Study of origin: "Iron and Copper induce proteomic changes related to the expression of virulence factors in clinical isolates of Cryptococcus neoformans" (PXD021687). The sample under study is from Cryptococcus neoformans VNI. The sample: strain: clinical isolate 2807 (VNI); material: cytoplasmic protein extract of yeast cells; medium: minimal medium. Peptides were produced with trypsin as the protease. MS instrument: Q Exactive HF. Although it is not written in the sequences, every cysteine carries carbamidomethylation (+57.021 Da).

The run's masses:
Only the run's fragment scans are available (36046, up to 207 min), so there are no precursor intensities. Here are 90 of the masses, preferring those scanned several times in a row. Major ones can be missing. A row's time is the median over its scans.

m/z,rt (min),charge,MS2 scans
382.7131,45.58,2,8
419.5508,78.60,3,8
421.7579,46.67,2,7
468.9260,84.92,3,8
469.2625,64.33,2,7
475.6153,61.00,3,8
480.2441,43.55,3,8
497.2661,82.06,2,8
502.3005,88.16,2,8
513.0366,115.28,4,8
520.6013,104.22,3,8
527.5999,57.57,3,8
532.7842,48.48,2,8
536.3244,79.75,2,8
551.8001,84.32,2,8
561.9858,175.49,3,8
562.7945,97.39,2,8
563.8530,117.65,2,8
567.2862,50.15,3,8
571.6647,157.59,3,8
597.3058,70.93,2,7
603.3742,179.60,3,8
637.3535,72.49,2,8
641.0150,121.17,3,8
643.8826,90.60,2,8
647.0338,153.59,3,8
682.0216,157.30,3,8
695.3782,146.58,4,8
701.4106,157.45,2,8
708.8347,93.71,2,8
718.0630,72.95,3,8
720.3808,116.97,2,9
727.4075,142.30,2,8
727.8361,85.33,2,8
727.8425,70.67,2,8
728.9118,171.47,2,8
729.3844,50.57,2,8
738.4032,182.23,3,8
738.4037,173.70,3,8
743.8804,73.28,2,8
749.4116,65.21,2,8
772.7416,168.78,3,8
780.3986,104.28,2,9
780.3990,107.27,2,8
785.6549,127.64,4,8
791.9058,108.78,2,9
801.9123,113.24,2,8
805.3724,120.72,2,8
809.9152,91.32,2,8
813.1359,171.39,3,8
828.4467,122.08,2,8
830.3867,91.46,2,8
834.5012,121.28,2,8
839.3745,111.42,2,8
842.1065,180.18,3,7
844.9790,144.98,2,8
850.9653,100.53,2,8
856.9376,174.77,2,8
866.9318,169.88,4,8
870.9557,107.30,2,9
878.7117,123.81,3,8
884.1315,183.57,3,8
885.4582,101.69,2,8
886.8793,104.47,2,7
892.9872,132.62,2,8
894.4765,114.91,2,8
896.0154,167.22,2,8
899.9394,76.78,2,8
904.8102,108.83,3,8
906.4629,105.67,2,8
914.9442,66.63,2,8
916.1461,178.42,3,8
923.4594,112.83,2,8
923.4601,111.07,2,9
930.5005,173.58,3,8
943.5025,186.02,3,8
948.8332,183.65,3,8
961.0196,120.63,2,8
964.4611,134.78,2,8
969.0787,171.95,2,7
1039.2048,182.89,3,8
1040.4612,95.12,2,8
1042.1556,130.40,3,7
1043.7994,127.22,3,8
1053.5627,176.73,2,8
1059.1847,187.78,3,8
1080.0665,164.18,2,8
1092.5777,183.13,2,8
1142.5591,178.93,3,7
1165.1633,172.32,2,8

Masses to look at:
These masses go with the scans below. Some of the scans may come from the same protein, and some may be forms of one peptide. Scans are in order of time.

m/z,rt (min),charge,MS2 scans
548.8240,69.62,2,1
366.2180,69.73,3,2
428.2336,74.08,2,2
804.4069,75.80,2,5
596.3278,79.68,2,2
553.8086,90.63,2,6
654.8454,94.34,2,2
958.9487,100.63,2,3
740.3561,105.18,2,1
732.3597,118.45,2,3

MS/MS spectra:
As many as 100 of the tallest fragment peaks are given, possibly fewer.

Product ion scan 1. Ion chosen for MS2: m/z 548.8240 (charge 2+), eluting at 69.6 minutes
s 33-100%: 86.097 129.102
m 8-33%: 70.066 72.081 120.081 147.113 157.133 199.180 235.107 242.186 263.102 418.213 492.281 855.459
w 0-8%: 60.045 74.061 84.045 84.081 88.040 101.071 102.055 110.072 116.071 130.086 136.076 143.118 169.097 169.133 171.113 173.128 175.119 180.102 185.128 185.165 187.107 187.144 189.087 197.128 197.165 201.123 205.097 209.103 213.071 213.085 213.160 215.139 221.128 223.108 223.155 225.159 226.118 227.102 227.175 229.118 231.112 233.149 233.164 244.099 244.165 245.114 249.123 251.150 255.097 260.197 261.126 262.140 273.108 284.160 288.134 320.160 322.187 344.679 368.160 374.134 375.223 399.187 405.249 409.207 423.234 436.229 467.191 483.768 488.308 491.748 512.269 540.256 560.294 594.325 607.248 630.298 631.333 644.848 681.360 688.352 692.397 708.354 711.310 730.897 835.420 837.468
Match: IKYGFLLDK
Match confidence: secure, 99%
Protein: Phytase (CNAG_06967, J9VRC7)
Assignments:
ion	m/z
immonium K-NH3	84.081
immonium L/I	86.097
immonium D	88.040
immonium F	120.081
y1-H2O	129.102
y1-NH3	130.086
immonium Y	136.076
y1	147.113
b2-NH3	225.159
b2	242.186
y2-NH3	245.114
y2	262.140
internal-YGF	368.160
y3	375.223
b3	405.249
y8-NH3++	483.768
y4	488.308
y8++	492.281
y6	692.397
y7	855.459
Likely interfering peptide: DFFGAHTFR [z=2] - y1 175.119, b2 263.102, y2 322.187, y3 423.234, b4 467.191, y4 560.294, y5 631.333, y6 688.352, y7 835.420

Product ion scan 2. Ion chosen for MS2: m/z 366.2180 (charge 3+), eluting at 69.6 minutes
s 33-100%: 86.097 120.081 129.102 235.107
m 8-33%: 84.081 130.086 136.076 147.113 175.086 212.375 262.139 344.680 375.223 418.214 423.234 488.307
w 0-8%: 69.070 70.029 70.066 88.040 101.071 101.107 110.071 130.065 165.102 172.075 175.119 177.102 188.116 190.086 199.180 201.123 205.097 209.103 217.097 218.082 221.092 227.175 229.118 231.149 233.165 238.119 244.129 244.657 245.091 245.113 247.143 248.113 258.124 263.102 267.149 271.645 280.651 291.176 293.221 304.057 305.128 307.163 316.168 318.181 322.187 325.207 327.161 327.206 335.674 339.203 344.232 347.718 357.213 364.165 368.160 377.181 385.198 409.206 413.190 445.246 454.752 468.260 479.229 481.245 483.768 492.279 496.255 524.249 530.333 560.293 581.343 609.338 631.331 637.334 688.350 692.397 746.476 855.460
The same neutral mass as scan 1, at another charge and at about the same time. Shared peaks include that scan's y1, y2, y3, y4, y6, y7 and y8++.
Match: IKYGFLLDK
Match confidence: secure, 99%
Protein: Phytase (CNAG_06967, J9VRC7)
Assignments:
ion	m/z
immonium K-NH3	84.081
immonium L/I	86.097
immonium D	88.040
immonium K	101.107
immonium F	120.081
y1-H2O	129.102
y1-NH3	130.086
immonium Y	136.076
y1	147.113
internal-GF-CO	177.102
y3++	188.116
internal-LL-CO	199.180
internal-LD-CO	201.123
internal-GF	205.097
internal-YG	221.092
internal-LL	227.175
internal-LD	229.118
y2-H2O	244.129
y4++	244.657
y2-NH3	245.113
y2	262.139
internal-GFL	318.181
y3-H2O	357.213
internal-YGF	368.160
y3	375.223
b4-NH3	445.246
internal-YGFL	481.245
y8-NH3++	483.768
y4	488.307
y8++	492.279
internal-KYGF	496.255
a5	581.343
b5	609.338
y6	692.397
y7	855.460
Likely interfering peptide: DFFGAHTFR [z=3] - y1 175.119, b2 263.102, y2 322.187, y3 423.234, y4 560.293, y5 631.331, y6 688.350

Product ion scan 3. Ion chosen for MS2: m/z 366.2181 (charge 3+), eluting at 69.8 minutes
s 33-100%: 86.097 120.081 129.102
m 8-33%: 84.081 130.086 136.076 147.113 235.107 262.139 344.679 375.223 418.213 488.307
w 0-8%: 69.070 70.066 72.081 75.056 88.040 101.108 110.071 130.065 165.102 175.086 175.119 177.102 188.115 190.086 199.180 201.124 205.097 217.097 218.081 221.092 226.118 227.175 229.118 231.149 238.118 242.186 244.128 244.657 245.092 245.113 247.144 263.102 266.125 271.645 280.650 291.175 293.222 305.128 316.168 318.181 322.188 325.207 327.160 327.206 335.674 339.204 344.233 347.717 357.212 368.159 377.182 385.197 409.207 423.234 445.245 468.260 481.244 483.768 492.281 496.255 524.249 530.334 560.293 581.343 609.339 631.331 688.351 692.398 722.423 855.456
The same precursor as scan 2 and at about the same time. Shared peaks include that scan's y2, y3, y3++, y4, y4++, y6, y7 and y8++.
Match: IKYGFLLDK
Match confidence: secure, 99%
Protein: Phytase (CNAG_06967, J9VRC7)
Assignments:
ion	m/z
immonium K-NH3	84.081
immonium L/I	86.097
immonium D	88.040
immonium K	101.108
immonium F	120.081
y1-H2O	129.102
y1-NH3	130.086
immonium Y	136.076
y1	147.113
internal-GF-CO	177.102
y3++	188.115
internal-LL-CO	199.180
internal-LD-CO	201.124
internal-GF	205.097
internal-YG	221.092
internal-LL	227.175
internal-LD	229.118
b2	242.186
y2-H2O	244.128
y4++	244.657
y2-NH3	245.113
y2	262.139
internal-GFL	318.181
y3-H2O	357.212
internal-YGF	368.159
y3	375.223
b4-NH3	445.245
internal-YGFL	481.244
y8-NH3++	483.768
y4	488.307
y8++	492.281
internal-KYGF	496.255
a5	581.343
b5	609.339
y6	692.398
b6	722.423
y7	855.456
Likely interfering peptide: DFFGAHTFR [z=3] - y1 175.119, b2 263.102, y2 322.188, y3 423.234, y4 560.293, y5 631.331, y6 688.351

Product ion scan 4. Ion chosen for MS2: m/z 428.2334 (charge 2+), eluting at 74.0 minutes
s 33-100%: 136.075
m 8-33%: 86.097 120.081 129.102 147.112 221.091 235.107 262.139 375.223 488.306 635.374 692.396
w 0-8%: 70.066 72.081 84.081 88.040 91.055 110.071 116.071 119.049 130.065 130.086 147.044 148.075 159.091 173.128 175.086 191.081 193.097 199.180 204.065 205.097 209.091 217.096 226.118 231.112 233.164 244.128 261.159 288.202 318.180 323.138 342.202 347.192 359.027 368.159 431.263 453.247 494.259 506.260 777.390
Relative to scan 2, the neutral mass is about 241.18 Da lighter. Shared peaks include that scan's y1, y2, y3, y4 and y6. Shifted by that mass: scan 2's b5 to 368.159 (b3 here).
Match: YGFLLDK
Match confidence: secure, 99%
Protein: Phytase (CNAG_06967, J9VRC7)
Assignments:
ion	m/z
immonium K-NH3	84.081
immonium L/I	86.097
immonium D	88.040
immonium F	120.081
y1-H2O	129.102
y1-NH3	130.086
immonium Y	136.075
y1	147.112
a2	193.097
internal-GF	205.097
b2	221.091
internal-FL-CO	233.164
y2-H2O	244.128
internal-FL	261.159
y2	262.139
internal-GFL	318.180
internal-LLD	342.202
b3	368.159
y3	375.223
internal-GFLL	431.263
y4	488.306
y5	635.374
y6	692.396

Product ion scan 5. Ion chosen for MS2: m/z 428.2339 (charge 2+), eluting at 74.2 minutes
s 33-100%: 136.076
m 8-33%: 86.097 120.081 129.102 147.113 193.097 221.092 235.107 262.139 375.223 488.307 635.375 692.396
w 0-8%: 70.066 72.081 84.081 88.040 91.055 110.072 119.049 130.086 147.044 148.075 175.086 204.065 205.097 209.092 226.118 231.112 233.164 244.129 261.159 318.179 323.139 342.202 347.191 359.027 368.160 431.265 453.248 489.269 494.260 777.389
The same precursor as scan 4 and at about the same time. Shared peaks include that scan's b2, b3, y1, y2, y3, y4, y5 and y6.
Match: YGFLLDK
Match confidence: secure, 99%
Protein: Phytase (CNAG_06967, J9VRC7)
Assignments:
ion	m/z
immonium K-NH3	84.081
immonium L/I	86.097
immonium D	88.040
immonium F	120.081
y1-H2O	129.102
y1-NH3	130.086
immonium Y	136.076
y1	147.113
a2	193.097
internal-GF	205.097
b2	221.092
internal-FL-CO	233.164
y2-H2O	244.129
internal-FL	261.159
y2	262.139
internal-GFL	318.179
internal-LLD	342.202
b3	368.160
y3	375.223
internal-GFLL	431.265
y4	488.307
internal-FLLD	489.269
y5	635.375
y6	692.396

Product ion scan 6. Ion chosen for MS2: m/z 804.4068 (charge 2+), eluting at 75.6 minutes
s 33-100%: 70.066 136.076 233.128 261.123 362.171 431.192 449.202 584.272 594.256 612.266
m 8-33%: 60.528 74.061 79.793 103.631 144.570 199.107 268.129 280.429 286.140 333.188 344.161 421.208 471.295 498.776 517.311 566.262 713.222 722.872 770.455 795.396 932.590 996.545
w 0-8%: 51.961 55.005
Match: YPTSYPEGPVALASR
Match confidence: secure, 99%
Protein: Phytase (CNAG_06967, J9VRC7)
Assignments:
ion	m/z
immonium P	70.066
immonium T	74.061
immonium Y	136.076
internal-PT	199.107
a2	233.128
b2	261.123
internal-PTS-H2O	268.129
internal-PTS	286.140
y3	333.188
b3-H2O	344.161
b3	362.171
a4	421.208
b4-H2O	431.192
b4	449.202
y10++	498.776
y5	517.311
a5	584.272
b5-H2O	594.256
b5	612.266
y14++	722.872
y8	770.455
prec-H2O++	795.396
y10	996.545

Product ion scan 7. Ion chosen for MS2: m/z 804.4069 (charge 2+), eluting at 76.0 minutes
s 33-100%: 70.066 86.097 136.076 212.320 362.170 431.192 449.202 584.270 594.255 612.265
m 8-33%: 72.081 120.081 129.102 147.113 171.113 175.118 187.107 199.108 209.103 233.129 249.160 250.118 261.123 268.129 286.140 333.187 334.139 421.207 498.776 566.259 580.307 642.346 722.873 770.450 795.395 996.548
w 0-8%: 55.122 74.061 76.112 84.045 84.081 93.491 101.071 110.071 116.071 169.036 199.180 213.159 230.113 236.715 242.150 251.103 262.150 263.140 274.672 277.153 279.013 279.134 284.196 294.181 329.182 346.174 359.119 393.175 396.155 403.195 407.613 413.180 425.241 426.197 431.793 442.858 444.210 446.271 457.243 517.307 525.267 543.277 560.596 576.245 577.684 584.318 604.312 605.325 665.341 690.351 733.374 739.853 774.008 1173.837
Same precursor as scan 6 and at about the same time. Recurring here: scan 6's b4, b5, y3, y5, y8, y10, y10++ and y14++.
Match: YPTSYPEGPVALASR
Match confidence: secure, 99%
Protein: Phytase (CNAG_06967, J9VRC7)
Assignments:
ion	m/z
immonium P	70.066
immonium V	72.081
immonium T	74.061
immonium E-H2O	84.045
immonium L/I	86.097
immonium Y	136.076
internal-VA	171.113
y1	175.118
internal-PT	199.108
a2	233.129
internal-SY	251.103
b2	261.123
y2	262.150
internal-PTS-H2O	268.129
internal-VAL	284.196
internal-PTS	286.140
y3	333.187
b3	362.170
a4	421.207
b4-H2O	431.192
y4	446.271
b4	449.202
y10++	498.776
y5	517.307
y11++	580.307
a5	584.270
b5-H2O	594.255
b5	612.265
y13-H2O++	665.341
y14++	722.873
y8	770.450
prec-H2O++	795.395
y10	996.548

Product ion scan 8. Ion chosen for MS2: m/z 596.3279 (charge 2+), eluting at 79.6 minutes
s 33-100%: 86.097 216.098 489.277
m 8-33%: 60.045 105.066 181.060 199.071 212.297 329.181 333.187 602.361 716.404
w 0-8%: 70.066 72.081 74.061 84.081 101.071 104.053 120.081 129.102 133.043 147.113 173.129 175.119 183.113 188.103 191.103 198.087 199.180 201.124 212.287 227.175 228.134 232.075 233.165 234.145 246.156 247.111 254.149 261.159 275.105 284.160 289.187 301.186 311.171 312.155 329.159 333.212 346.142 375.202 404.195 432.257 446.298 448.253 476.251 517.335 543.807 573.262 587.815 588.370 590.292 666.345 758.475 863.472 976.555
Match: SQLFNLGVSAR
Match confidence: secure, 99%
Protein: Phytase (CNAG_06967, J9VRC7)
Assignments:
ion	m/z
a1	60.045
immonium V	72.081
immonium L/I	86.097
immonium Q	101.071
immonium F	120.081
y1	175.119
a2	188.103
b2-H2O	198.087
b2-NH3	199.071
b2	216.098
internal-NL	228.134
internal-LF-CO	233.165
y2	246.156
internal-LF	261.159
a3	301.186
b3-H2O	311.171
b3-NH3	312.155
b3	329.181
y3	333.187
internal-LFN	375.202
y4	432.257
a4	448.253
b4	476.251
y5	489.277
y10-H2O++	543.807
b5-NH3	573.262
prec-NH3++	587.815
b5	590.292
y6	602.361
y7	716.404
y8	863.472
y9	976.555
Likely interfering peptide: LSACGIAAIVSK [z=2] - y1 147.113, b2 201.124, y2 234.145, y3 333.212, y4 446.298, y5 517.335, y6 588.370, y8 758.475

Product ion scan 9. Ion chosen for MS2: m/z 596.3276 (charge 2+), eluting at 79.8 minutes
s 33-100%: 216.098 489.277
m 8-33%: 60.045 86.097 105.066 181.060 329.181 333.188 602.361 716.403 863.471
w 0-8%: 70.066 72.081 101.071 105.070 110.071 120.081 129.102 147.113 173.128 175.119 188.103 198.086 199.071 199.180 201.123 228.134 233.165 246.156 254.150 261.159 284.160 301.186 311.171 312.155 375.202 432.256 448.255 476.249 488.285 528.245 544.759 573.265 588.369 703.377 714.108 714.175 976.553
Same precursor as scan 8 and at about the same time. Shared peaks include scan 8's y2, y3, y4, y5, y6, y7, y8 and y9.
Match: SQLFNLGVSAR
Match confidence: secure, 99%
Protein: Phytase (CNAG_06967, J9VRC7)
Assignments:
ion	m/z
a1	60.045
immonium V	72.081
immonium L/I	86.097
immonium Q	101.071
immonium F	120.081
y1	175.119
a2	188.103
b2-H2O	198.086
b2-NH3	199.071
b2	216.098
internal-NL	228.134
internal-LF-CO	233.165
y2	246.156
internal-LF	261.159
a3	301.186
b3-H2O	311.171
b3-NH3	312.155
b3	329.181
y3	333.188
internal-LFN	375.202
y4	432.256
a4	448.255
b4	476.249
internal-LFNL	488.285
y5	489.277
b5-NH3	573.265
y6	602.361
b6	703.377
y7	716.403
y8	863.471
y9	976.553

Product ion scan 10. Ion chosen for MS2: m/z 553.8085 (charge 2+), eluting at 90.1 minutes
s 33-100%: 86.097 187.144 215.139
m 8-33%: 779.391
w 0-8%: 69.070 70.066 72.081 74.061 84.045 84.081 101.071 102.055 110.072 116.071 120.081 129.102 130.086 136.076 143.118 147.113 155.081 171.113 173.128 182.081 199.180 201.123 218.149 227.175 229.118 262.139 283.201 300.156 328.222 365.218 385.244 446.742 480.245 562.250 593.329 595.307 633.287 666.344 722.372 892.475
Match: TLIGEIDFAK
Match confidence: secure, 99%
Protein: Phytase (CNAG_06967, J9VRC7)
Assignments:
ion	m/z
a1	74.061
immonium E-H2O	84.045
immonium K-NH3	84.081
immonium L/I	86.097
immonium E	102.055
immonium F	120.081
y1-H2O	129.102
y1-NH3	130.086
internal-IG-CO	143.118
y1	147.113
internal-IG	171.113
a2	187.144
internal-LI-CO	199.180
y2-NH3	201.123
b2	215.139
y2	218.149
internal-LI	227.175
internal-ID	229.118
internal-IGE	300.156
b3	328.222
y3	365.218
b4	385.244
y8++	446.742
y4	480.245
y5	593.329
y6	722.372
y7	779.391
y8	892.475

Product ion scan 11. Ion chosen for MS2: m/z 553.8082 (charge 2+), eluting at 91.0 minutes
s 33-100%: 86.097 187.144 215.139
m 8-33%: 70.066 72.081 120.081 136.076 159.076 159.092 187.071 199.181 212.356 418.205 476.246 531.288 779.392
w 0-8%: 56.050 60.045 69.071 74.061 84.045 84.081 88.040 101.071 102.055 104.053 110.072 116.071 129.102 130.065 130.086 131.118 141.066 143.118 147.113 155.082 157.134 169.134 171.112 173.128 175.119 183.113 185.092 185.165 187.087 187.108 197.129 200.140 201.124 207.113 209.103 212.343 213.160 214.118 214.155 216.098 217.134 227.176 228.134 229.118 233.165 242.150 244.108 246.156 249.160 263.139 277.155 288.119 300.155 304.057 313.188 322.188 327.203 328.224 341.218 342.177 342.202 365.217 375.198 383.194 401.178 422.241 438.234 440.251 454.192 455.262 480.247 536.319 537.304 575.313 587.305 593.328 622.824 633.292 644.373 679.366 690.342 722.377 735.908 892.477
Same precursor as scan 10. The peaks in common include scan 10's b3, y1, y3, y4, y5, y6, y7 and y8.
Match: TLIGEIDFAK
Match confidence: secure, 99%
Protein: Phytase (CNAG_06967, J9VRC7)
Assignments:
ion	m/z
a1	74.061
immonium E-H2O	84.045
immonium K-NH3	84.081
immonium L/I	86.097
immonium D	88.040
immonium E	102.055
immonium F	120.081
y1-H2O	129.102
y1-NH3	130.086
internal-IG-CO	143.118
y1	147.113
internal-GE-CO	159.076
internal-IG	171.112
internal-GE	187.071
a2	187.144
b2-H2O	197.129
internal-LI-CO	199.181
y2-H2O	200.140
y2-NH3	201.124
b2	215.139
internal-LI	227.176
internal-ID	229.118
internal-IGE	300.155
b3	328.224
y3	365.217
y8-NH3++	438.234
y4	480.247
y5-H2O	575.313
y5	593.328
y6	722.377
y7	779.392
y8	892.477

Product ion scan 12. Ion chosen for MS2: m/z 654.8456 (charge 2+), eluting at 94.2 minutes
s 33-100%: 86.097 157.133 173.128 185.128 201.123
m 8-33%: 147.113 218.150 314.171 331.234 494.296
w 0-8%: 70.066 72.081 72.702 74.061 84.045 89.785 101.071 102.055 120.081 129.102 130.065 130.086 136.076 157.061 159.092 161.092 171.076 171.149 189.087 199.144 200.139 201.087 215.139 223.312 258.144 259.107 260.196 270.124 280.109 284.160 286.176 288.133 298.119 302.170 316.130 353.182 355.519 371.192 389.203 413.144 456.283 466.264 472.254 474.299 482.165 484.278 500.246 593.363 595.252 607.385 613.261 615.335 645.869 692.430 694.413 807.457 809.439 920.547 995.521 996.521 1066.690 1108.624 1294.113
Match: LAEWDSIYLAK
Match confidence: secure, 99%
Protein: Phytase (CNAG_06967, J9VRC7)
Assignments:
ion	m/z
immonium E-H2O	84.045
immonium L/I	86.097
immonium E	102.055
y1-H2O	129.102
y1-NH3	130.086
immonium Y	136.076
y1	147.113
a2	157.133
immonium W	159.092
b2	185.128
y2-H2O	200.139
internal-AE	201.087
y2-NH3	201.123
y2	218.150
a3	286.176
internal-EW-CO	288.133
internal-EW-H2O	298.119
b3	314.171
internal-EW	316.130
y3	331.234
a4	472.254
y4	494.296
b4	500.246
y5	607.385
y6	694.413
y7	809.439
y8	995.521
y8 M+1	996.521

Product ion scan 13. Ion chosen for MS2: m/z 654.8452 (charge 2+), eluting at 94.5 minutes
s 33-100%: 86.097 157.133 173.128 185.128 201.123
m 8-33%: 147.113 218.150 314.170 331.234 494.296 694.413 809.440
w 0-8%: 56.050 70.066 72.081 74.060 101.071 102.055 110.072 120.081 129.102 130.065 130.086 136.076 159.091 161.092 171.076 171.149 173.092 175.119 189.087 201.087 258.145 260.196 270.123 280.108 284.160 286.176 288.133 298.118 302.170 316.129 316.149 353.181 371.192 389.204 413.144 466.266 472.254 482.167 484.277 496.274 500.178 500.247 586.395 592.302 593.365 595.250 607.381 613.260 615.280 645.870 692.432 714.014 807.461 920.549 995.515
Same precursor as scan 12 and at about the same time. Shared peaks include that scan's y1, y2, y3, y4, y5, y6, y7 and y8.
Match: LAEWDSIYLAK
Match confidence: secure, 99%
Protein: Phytase (CNAG_06967, J9VRC7)
Assignments:
ion	m/z
immonium L/I	86.097
immonium E	102.055
y1-H2O	129.102
y1-NH3	130.086
immonium Y	136.076
y1	147.113
a2	157.133
immonium W	159.091
internal-AE-CO	173.092
b2	185.128
internal-AE	201.087
y2-NH3	201.123
y2	218.150
a3	286.176
internal-EW-CO	288.133
internal-EW-H2O	298.118
b3	314.170
internal-EW	316.129
internal-DSI	316.149
y3	331.234
a4	472.254
y4	494.296
b4	500.247
y5	607.381
b5	615.280
y6	694.413
y7	809.440
y8	995.515

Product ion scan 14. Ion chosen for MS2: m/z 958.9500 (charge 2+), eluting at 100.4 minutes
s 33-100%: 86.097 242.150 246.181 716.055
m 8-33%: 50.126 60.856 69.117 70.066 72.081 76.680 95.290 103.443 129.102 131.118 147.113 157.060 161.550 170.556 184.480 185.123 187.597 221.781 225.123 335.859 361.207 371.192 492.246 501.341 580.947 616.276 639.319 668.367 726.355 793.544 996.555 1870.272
Match: LQENMQGYNLSFMDVK
Match confidence: secure, 99%
Protein: Phytase (CNAG_06967, J9VRC7)
Assignments:
ion	m/z
immonium V	72.081
immonium L/I	86.097
y1-H2O	129.102
y1	147.113
b2-NH3	225.123
b2	242.150
y2	246.181
y3	361.207
b3	371.192
y4	492.246
b5	616.276
y5	639.319
y6	726.355

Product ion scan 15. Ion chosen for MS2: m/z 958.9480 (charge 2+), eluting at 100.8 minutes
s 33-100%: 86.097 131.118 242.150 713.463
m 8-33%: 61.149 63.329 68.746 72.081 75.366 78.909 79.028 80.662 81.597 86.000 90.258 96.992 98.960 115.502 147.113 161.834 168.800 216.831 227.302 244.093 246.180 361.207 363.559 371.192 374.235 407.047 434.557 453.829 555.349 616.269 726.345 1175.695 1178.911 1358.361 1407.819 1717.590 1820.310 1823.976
The same precursor as scan 14 and at about the same time. Recurring here: that scan's b2, b3, b5, y1, y2, y3 and y6.
Match: LQENMQGYNLSFMDVK
Match confidence: probable, 90%
Protein: Phytase (CNAG_06967, J9VRC7)
Assignments:
ion	m/z
immonium V	72.081
immonium L/I	86.097
y1	147.113
b2	242.150
y2	246.180
y3	361.207
b3	371.192
b5	616.269
y6	726.345

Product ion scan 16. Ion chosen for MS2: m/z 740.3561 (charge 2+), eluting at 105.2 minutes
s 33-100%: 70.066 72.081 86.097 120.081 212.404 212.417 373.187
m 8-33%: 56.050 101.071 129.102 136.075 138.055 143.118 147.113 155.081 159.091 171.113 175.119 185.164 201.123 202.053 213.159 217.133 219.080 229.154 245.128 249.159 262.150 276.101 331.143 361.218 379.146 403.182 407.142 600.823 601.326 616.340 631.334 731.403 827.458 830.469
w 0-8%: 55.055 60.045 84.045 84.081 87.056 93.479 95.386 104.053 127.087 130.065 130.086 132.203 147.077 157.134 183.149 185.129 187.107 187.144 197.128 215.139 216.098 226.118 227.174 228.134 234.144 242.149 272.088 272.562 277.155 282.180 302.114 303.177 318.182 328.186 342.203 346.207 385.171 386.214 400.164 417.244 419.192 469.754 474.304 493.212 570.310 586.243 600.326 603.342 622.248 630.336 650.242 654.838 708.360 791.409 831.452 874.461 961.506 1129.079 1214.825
Match: AM[+15.9949]GMGWVQELVSR
Match confidence: secure, 99%
Protein: Phytase (CNAG_06967, J9VRC7)
Assignments:
ion	m/z
immonium S	60.045
immonium V	72.081
immonium E-H2O	84.045
immonium L/I	86.097
immonium Q	101.071
immonium M	104.053
b2-CH4SO	155.081
immonium W	159.091
y1	175.119
b2	219.080
y2	262.150
b3	276.101
internal-ELV	342.203
y3	361.218
a4	379.146
b5-CH4SO	400.164
b4	407.142
y4	474.304
b6-CH4SO	586.243
y5	603.342
a6	622.248
b6	650.242
prec-CH4SO++	708.360
y6	731.403
y7	830.469

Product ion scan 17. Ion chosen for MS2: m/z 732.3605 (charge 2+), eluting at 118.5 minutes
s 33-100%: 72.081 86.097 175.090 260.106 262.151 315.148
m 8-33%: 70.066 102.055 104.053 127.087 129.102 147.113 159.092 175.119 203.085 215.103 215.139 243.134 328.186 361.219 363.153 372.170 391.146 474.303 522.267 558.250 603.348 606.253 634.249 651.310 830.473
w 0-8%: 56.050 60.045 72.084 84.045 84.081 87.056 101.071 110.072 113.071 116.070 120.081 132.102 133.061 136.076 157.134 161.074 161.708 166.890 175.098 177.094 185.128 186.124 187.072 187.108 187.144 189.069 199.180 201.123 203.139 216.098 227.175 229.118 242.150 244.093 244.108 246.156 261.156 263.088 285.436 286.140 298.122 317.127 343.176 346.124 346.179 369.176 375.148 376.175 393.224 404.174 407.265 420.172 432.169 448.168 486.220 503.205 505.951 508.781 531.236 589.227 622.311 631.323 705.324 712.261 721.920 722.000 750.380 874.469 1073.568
Relative to scan 16, this peptide measures about 15.99 Da lighter. The peaks in common include scan 16's y1, y2, y3, y4, y5 and y7. Shifted by that mass: scan 16's b2 to 203.085, b3 to 260.106, b4 to 391.146, b6 to 634.249.
Match: AMGMGWVQELVSR
Match confidence: secure, 99%
Protein: Phytase (CNAG_06967, J9VRC7)
Assignments:
ion	m/z
immonium S	60.045
immonium V	72.081
immonium E-H2O	84.045
immonium L/I	86.097
immonium Q	101.071
immonium E	102.055
immonium M	104.053
immonium W	159.092
internal-MG-CO	161.074
a2	175.090
y1	175.119
internal-VS	187.108
internal-MG	189.069
b2	203.085
internal-EL-CO	215.139
internal-EL	243.134
internal-GW	244.108
b3	260.106
y2	262.151
internal-GWV	343.176
y3	361.219
a4	363.153
internal-MGW	375.148
b4	391.146
a5	420.172
internal-GMGW	432.169
b5	448.168
y4	474.303
y8++	508.781
y5	603.348
a6	606.253
y11-H2O++	622.311
y11++	631.323
b6	634.249
y7	830.473
y9	1073.568
Likely interfering peptide: GKTNELEDQLEADVEEFAR [z=3] - b2 186.124, y2 246.156, y3 393.224, y4 522.267, y5 651.310, y6 750.380

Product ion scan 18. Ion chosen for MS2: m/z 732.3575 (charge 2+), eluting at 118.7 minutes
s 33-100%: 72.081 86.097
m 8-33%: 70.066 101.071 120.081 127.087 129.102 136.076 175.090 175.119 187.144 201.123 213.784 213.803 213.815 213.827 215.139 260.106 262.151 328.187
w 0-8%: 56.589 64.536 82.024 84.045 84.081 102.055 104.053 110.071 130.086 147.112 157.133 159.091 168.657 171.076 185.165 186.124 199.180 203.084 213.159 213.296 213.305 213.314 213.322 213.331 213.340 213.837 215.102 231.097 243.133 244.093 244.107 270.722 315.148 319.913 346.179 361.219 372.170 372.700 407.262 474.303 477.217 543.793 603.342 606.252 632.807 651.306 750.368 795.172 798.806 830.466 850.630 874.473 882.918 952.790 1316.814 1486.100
The same precursor as scan 17 and at about the same time. Shared peaks include scan 17's b2, b3, y1, y2, y3, y4, y5 and y7.
Match: AMGMGWVQELVSR
Match confidence: secure, 99%
Protein: Phytase (CNAG_06967, J9VRC7)
Assignments:
ion	m/z
immonium V	72.081
immonium E-H2O	84.045
immonium L/I	86.097
immonium Q	101.071
immonium E	102.055
immonium M	104.053
immonium W	159.091
a2	175.090
y1	175.119
b2	203.084
b3	260.106
y2	262.151
y3	361.219
y4	474.303
y5	603.342
y7	830.466

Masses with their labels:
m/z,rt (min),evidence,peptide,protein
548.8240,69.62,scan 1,IKYGFLLDK,Phytase (J9VRC7)
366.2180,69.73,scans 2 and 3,IKYGFLLDK,Phytase (J9VRC7)
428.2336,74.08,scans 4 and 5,YGFLLDK,Phytase (J9VRC7)
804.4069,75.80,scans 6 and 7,YPTSYPEGPVALASR,Phytase (J9VRC7)
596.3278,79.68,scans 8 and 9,SQLFNLGVSAR,Phytase (J9VRC7)
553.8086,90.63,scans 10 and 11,TLIGEIDFAK,Phytase (J9VRC7)
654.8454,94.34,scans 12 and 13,LAEWDSIYLAK,Phytase (J9VRC7)
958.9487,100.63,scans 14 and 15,LQENMQGYNLSFMDVK,Phytase (J9VRC7)
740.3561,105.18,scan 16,AM[+15.9949]GMGWVQELVSR,Phytase (J9VRC7)
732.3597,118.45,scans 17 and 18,AMGMGWVQELVSR,Phytase (J9VRC7)

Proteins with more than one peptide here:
- Scans 1, 2, 3, 4, 5, 6, 7, 8, 9, 10, 11, 12, 13, 14, 15, 16, 17 and 18: 8 peptides of Phytase (CNAG_06967, J9VRC7). These scans cover residues 206-220, 254-273, 341-351, 356-371, 422-434 and 563-572 of its 633 residues.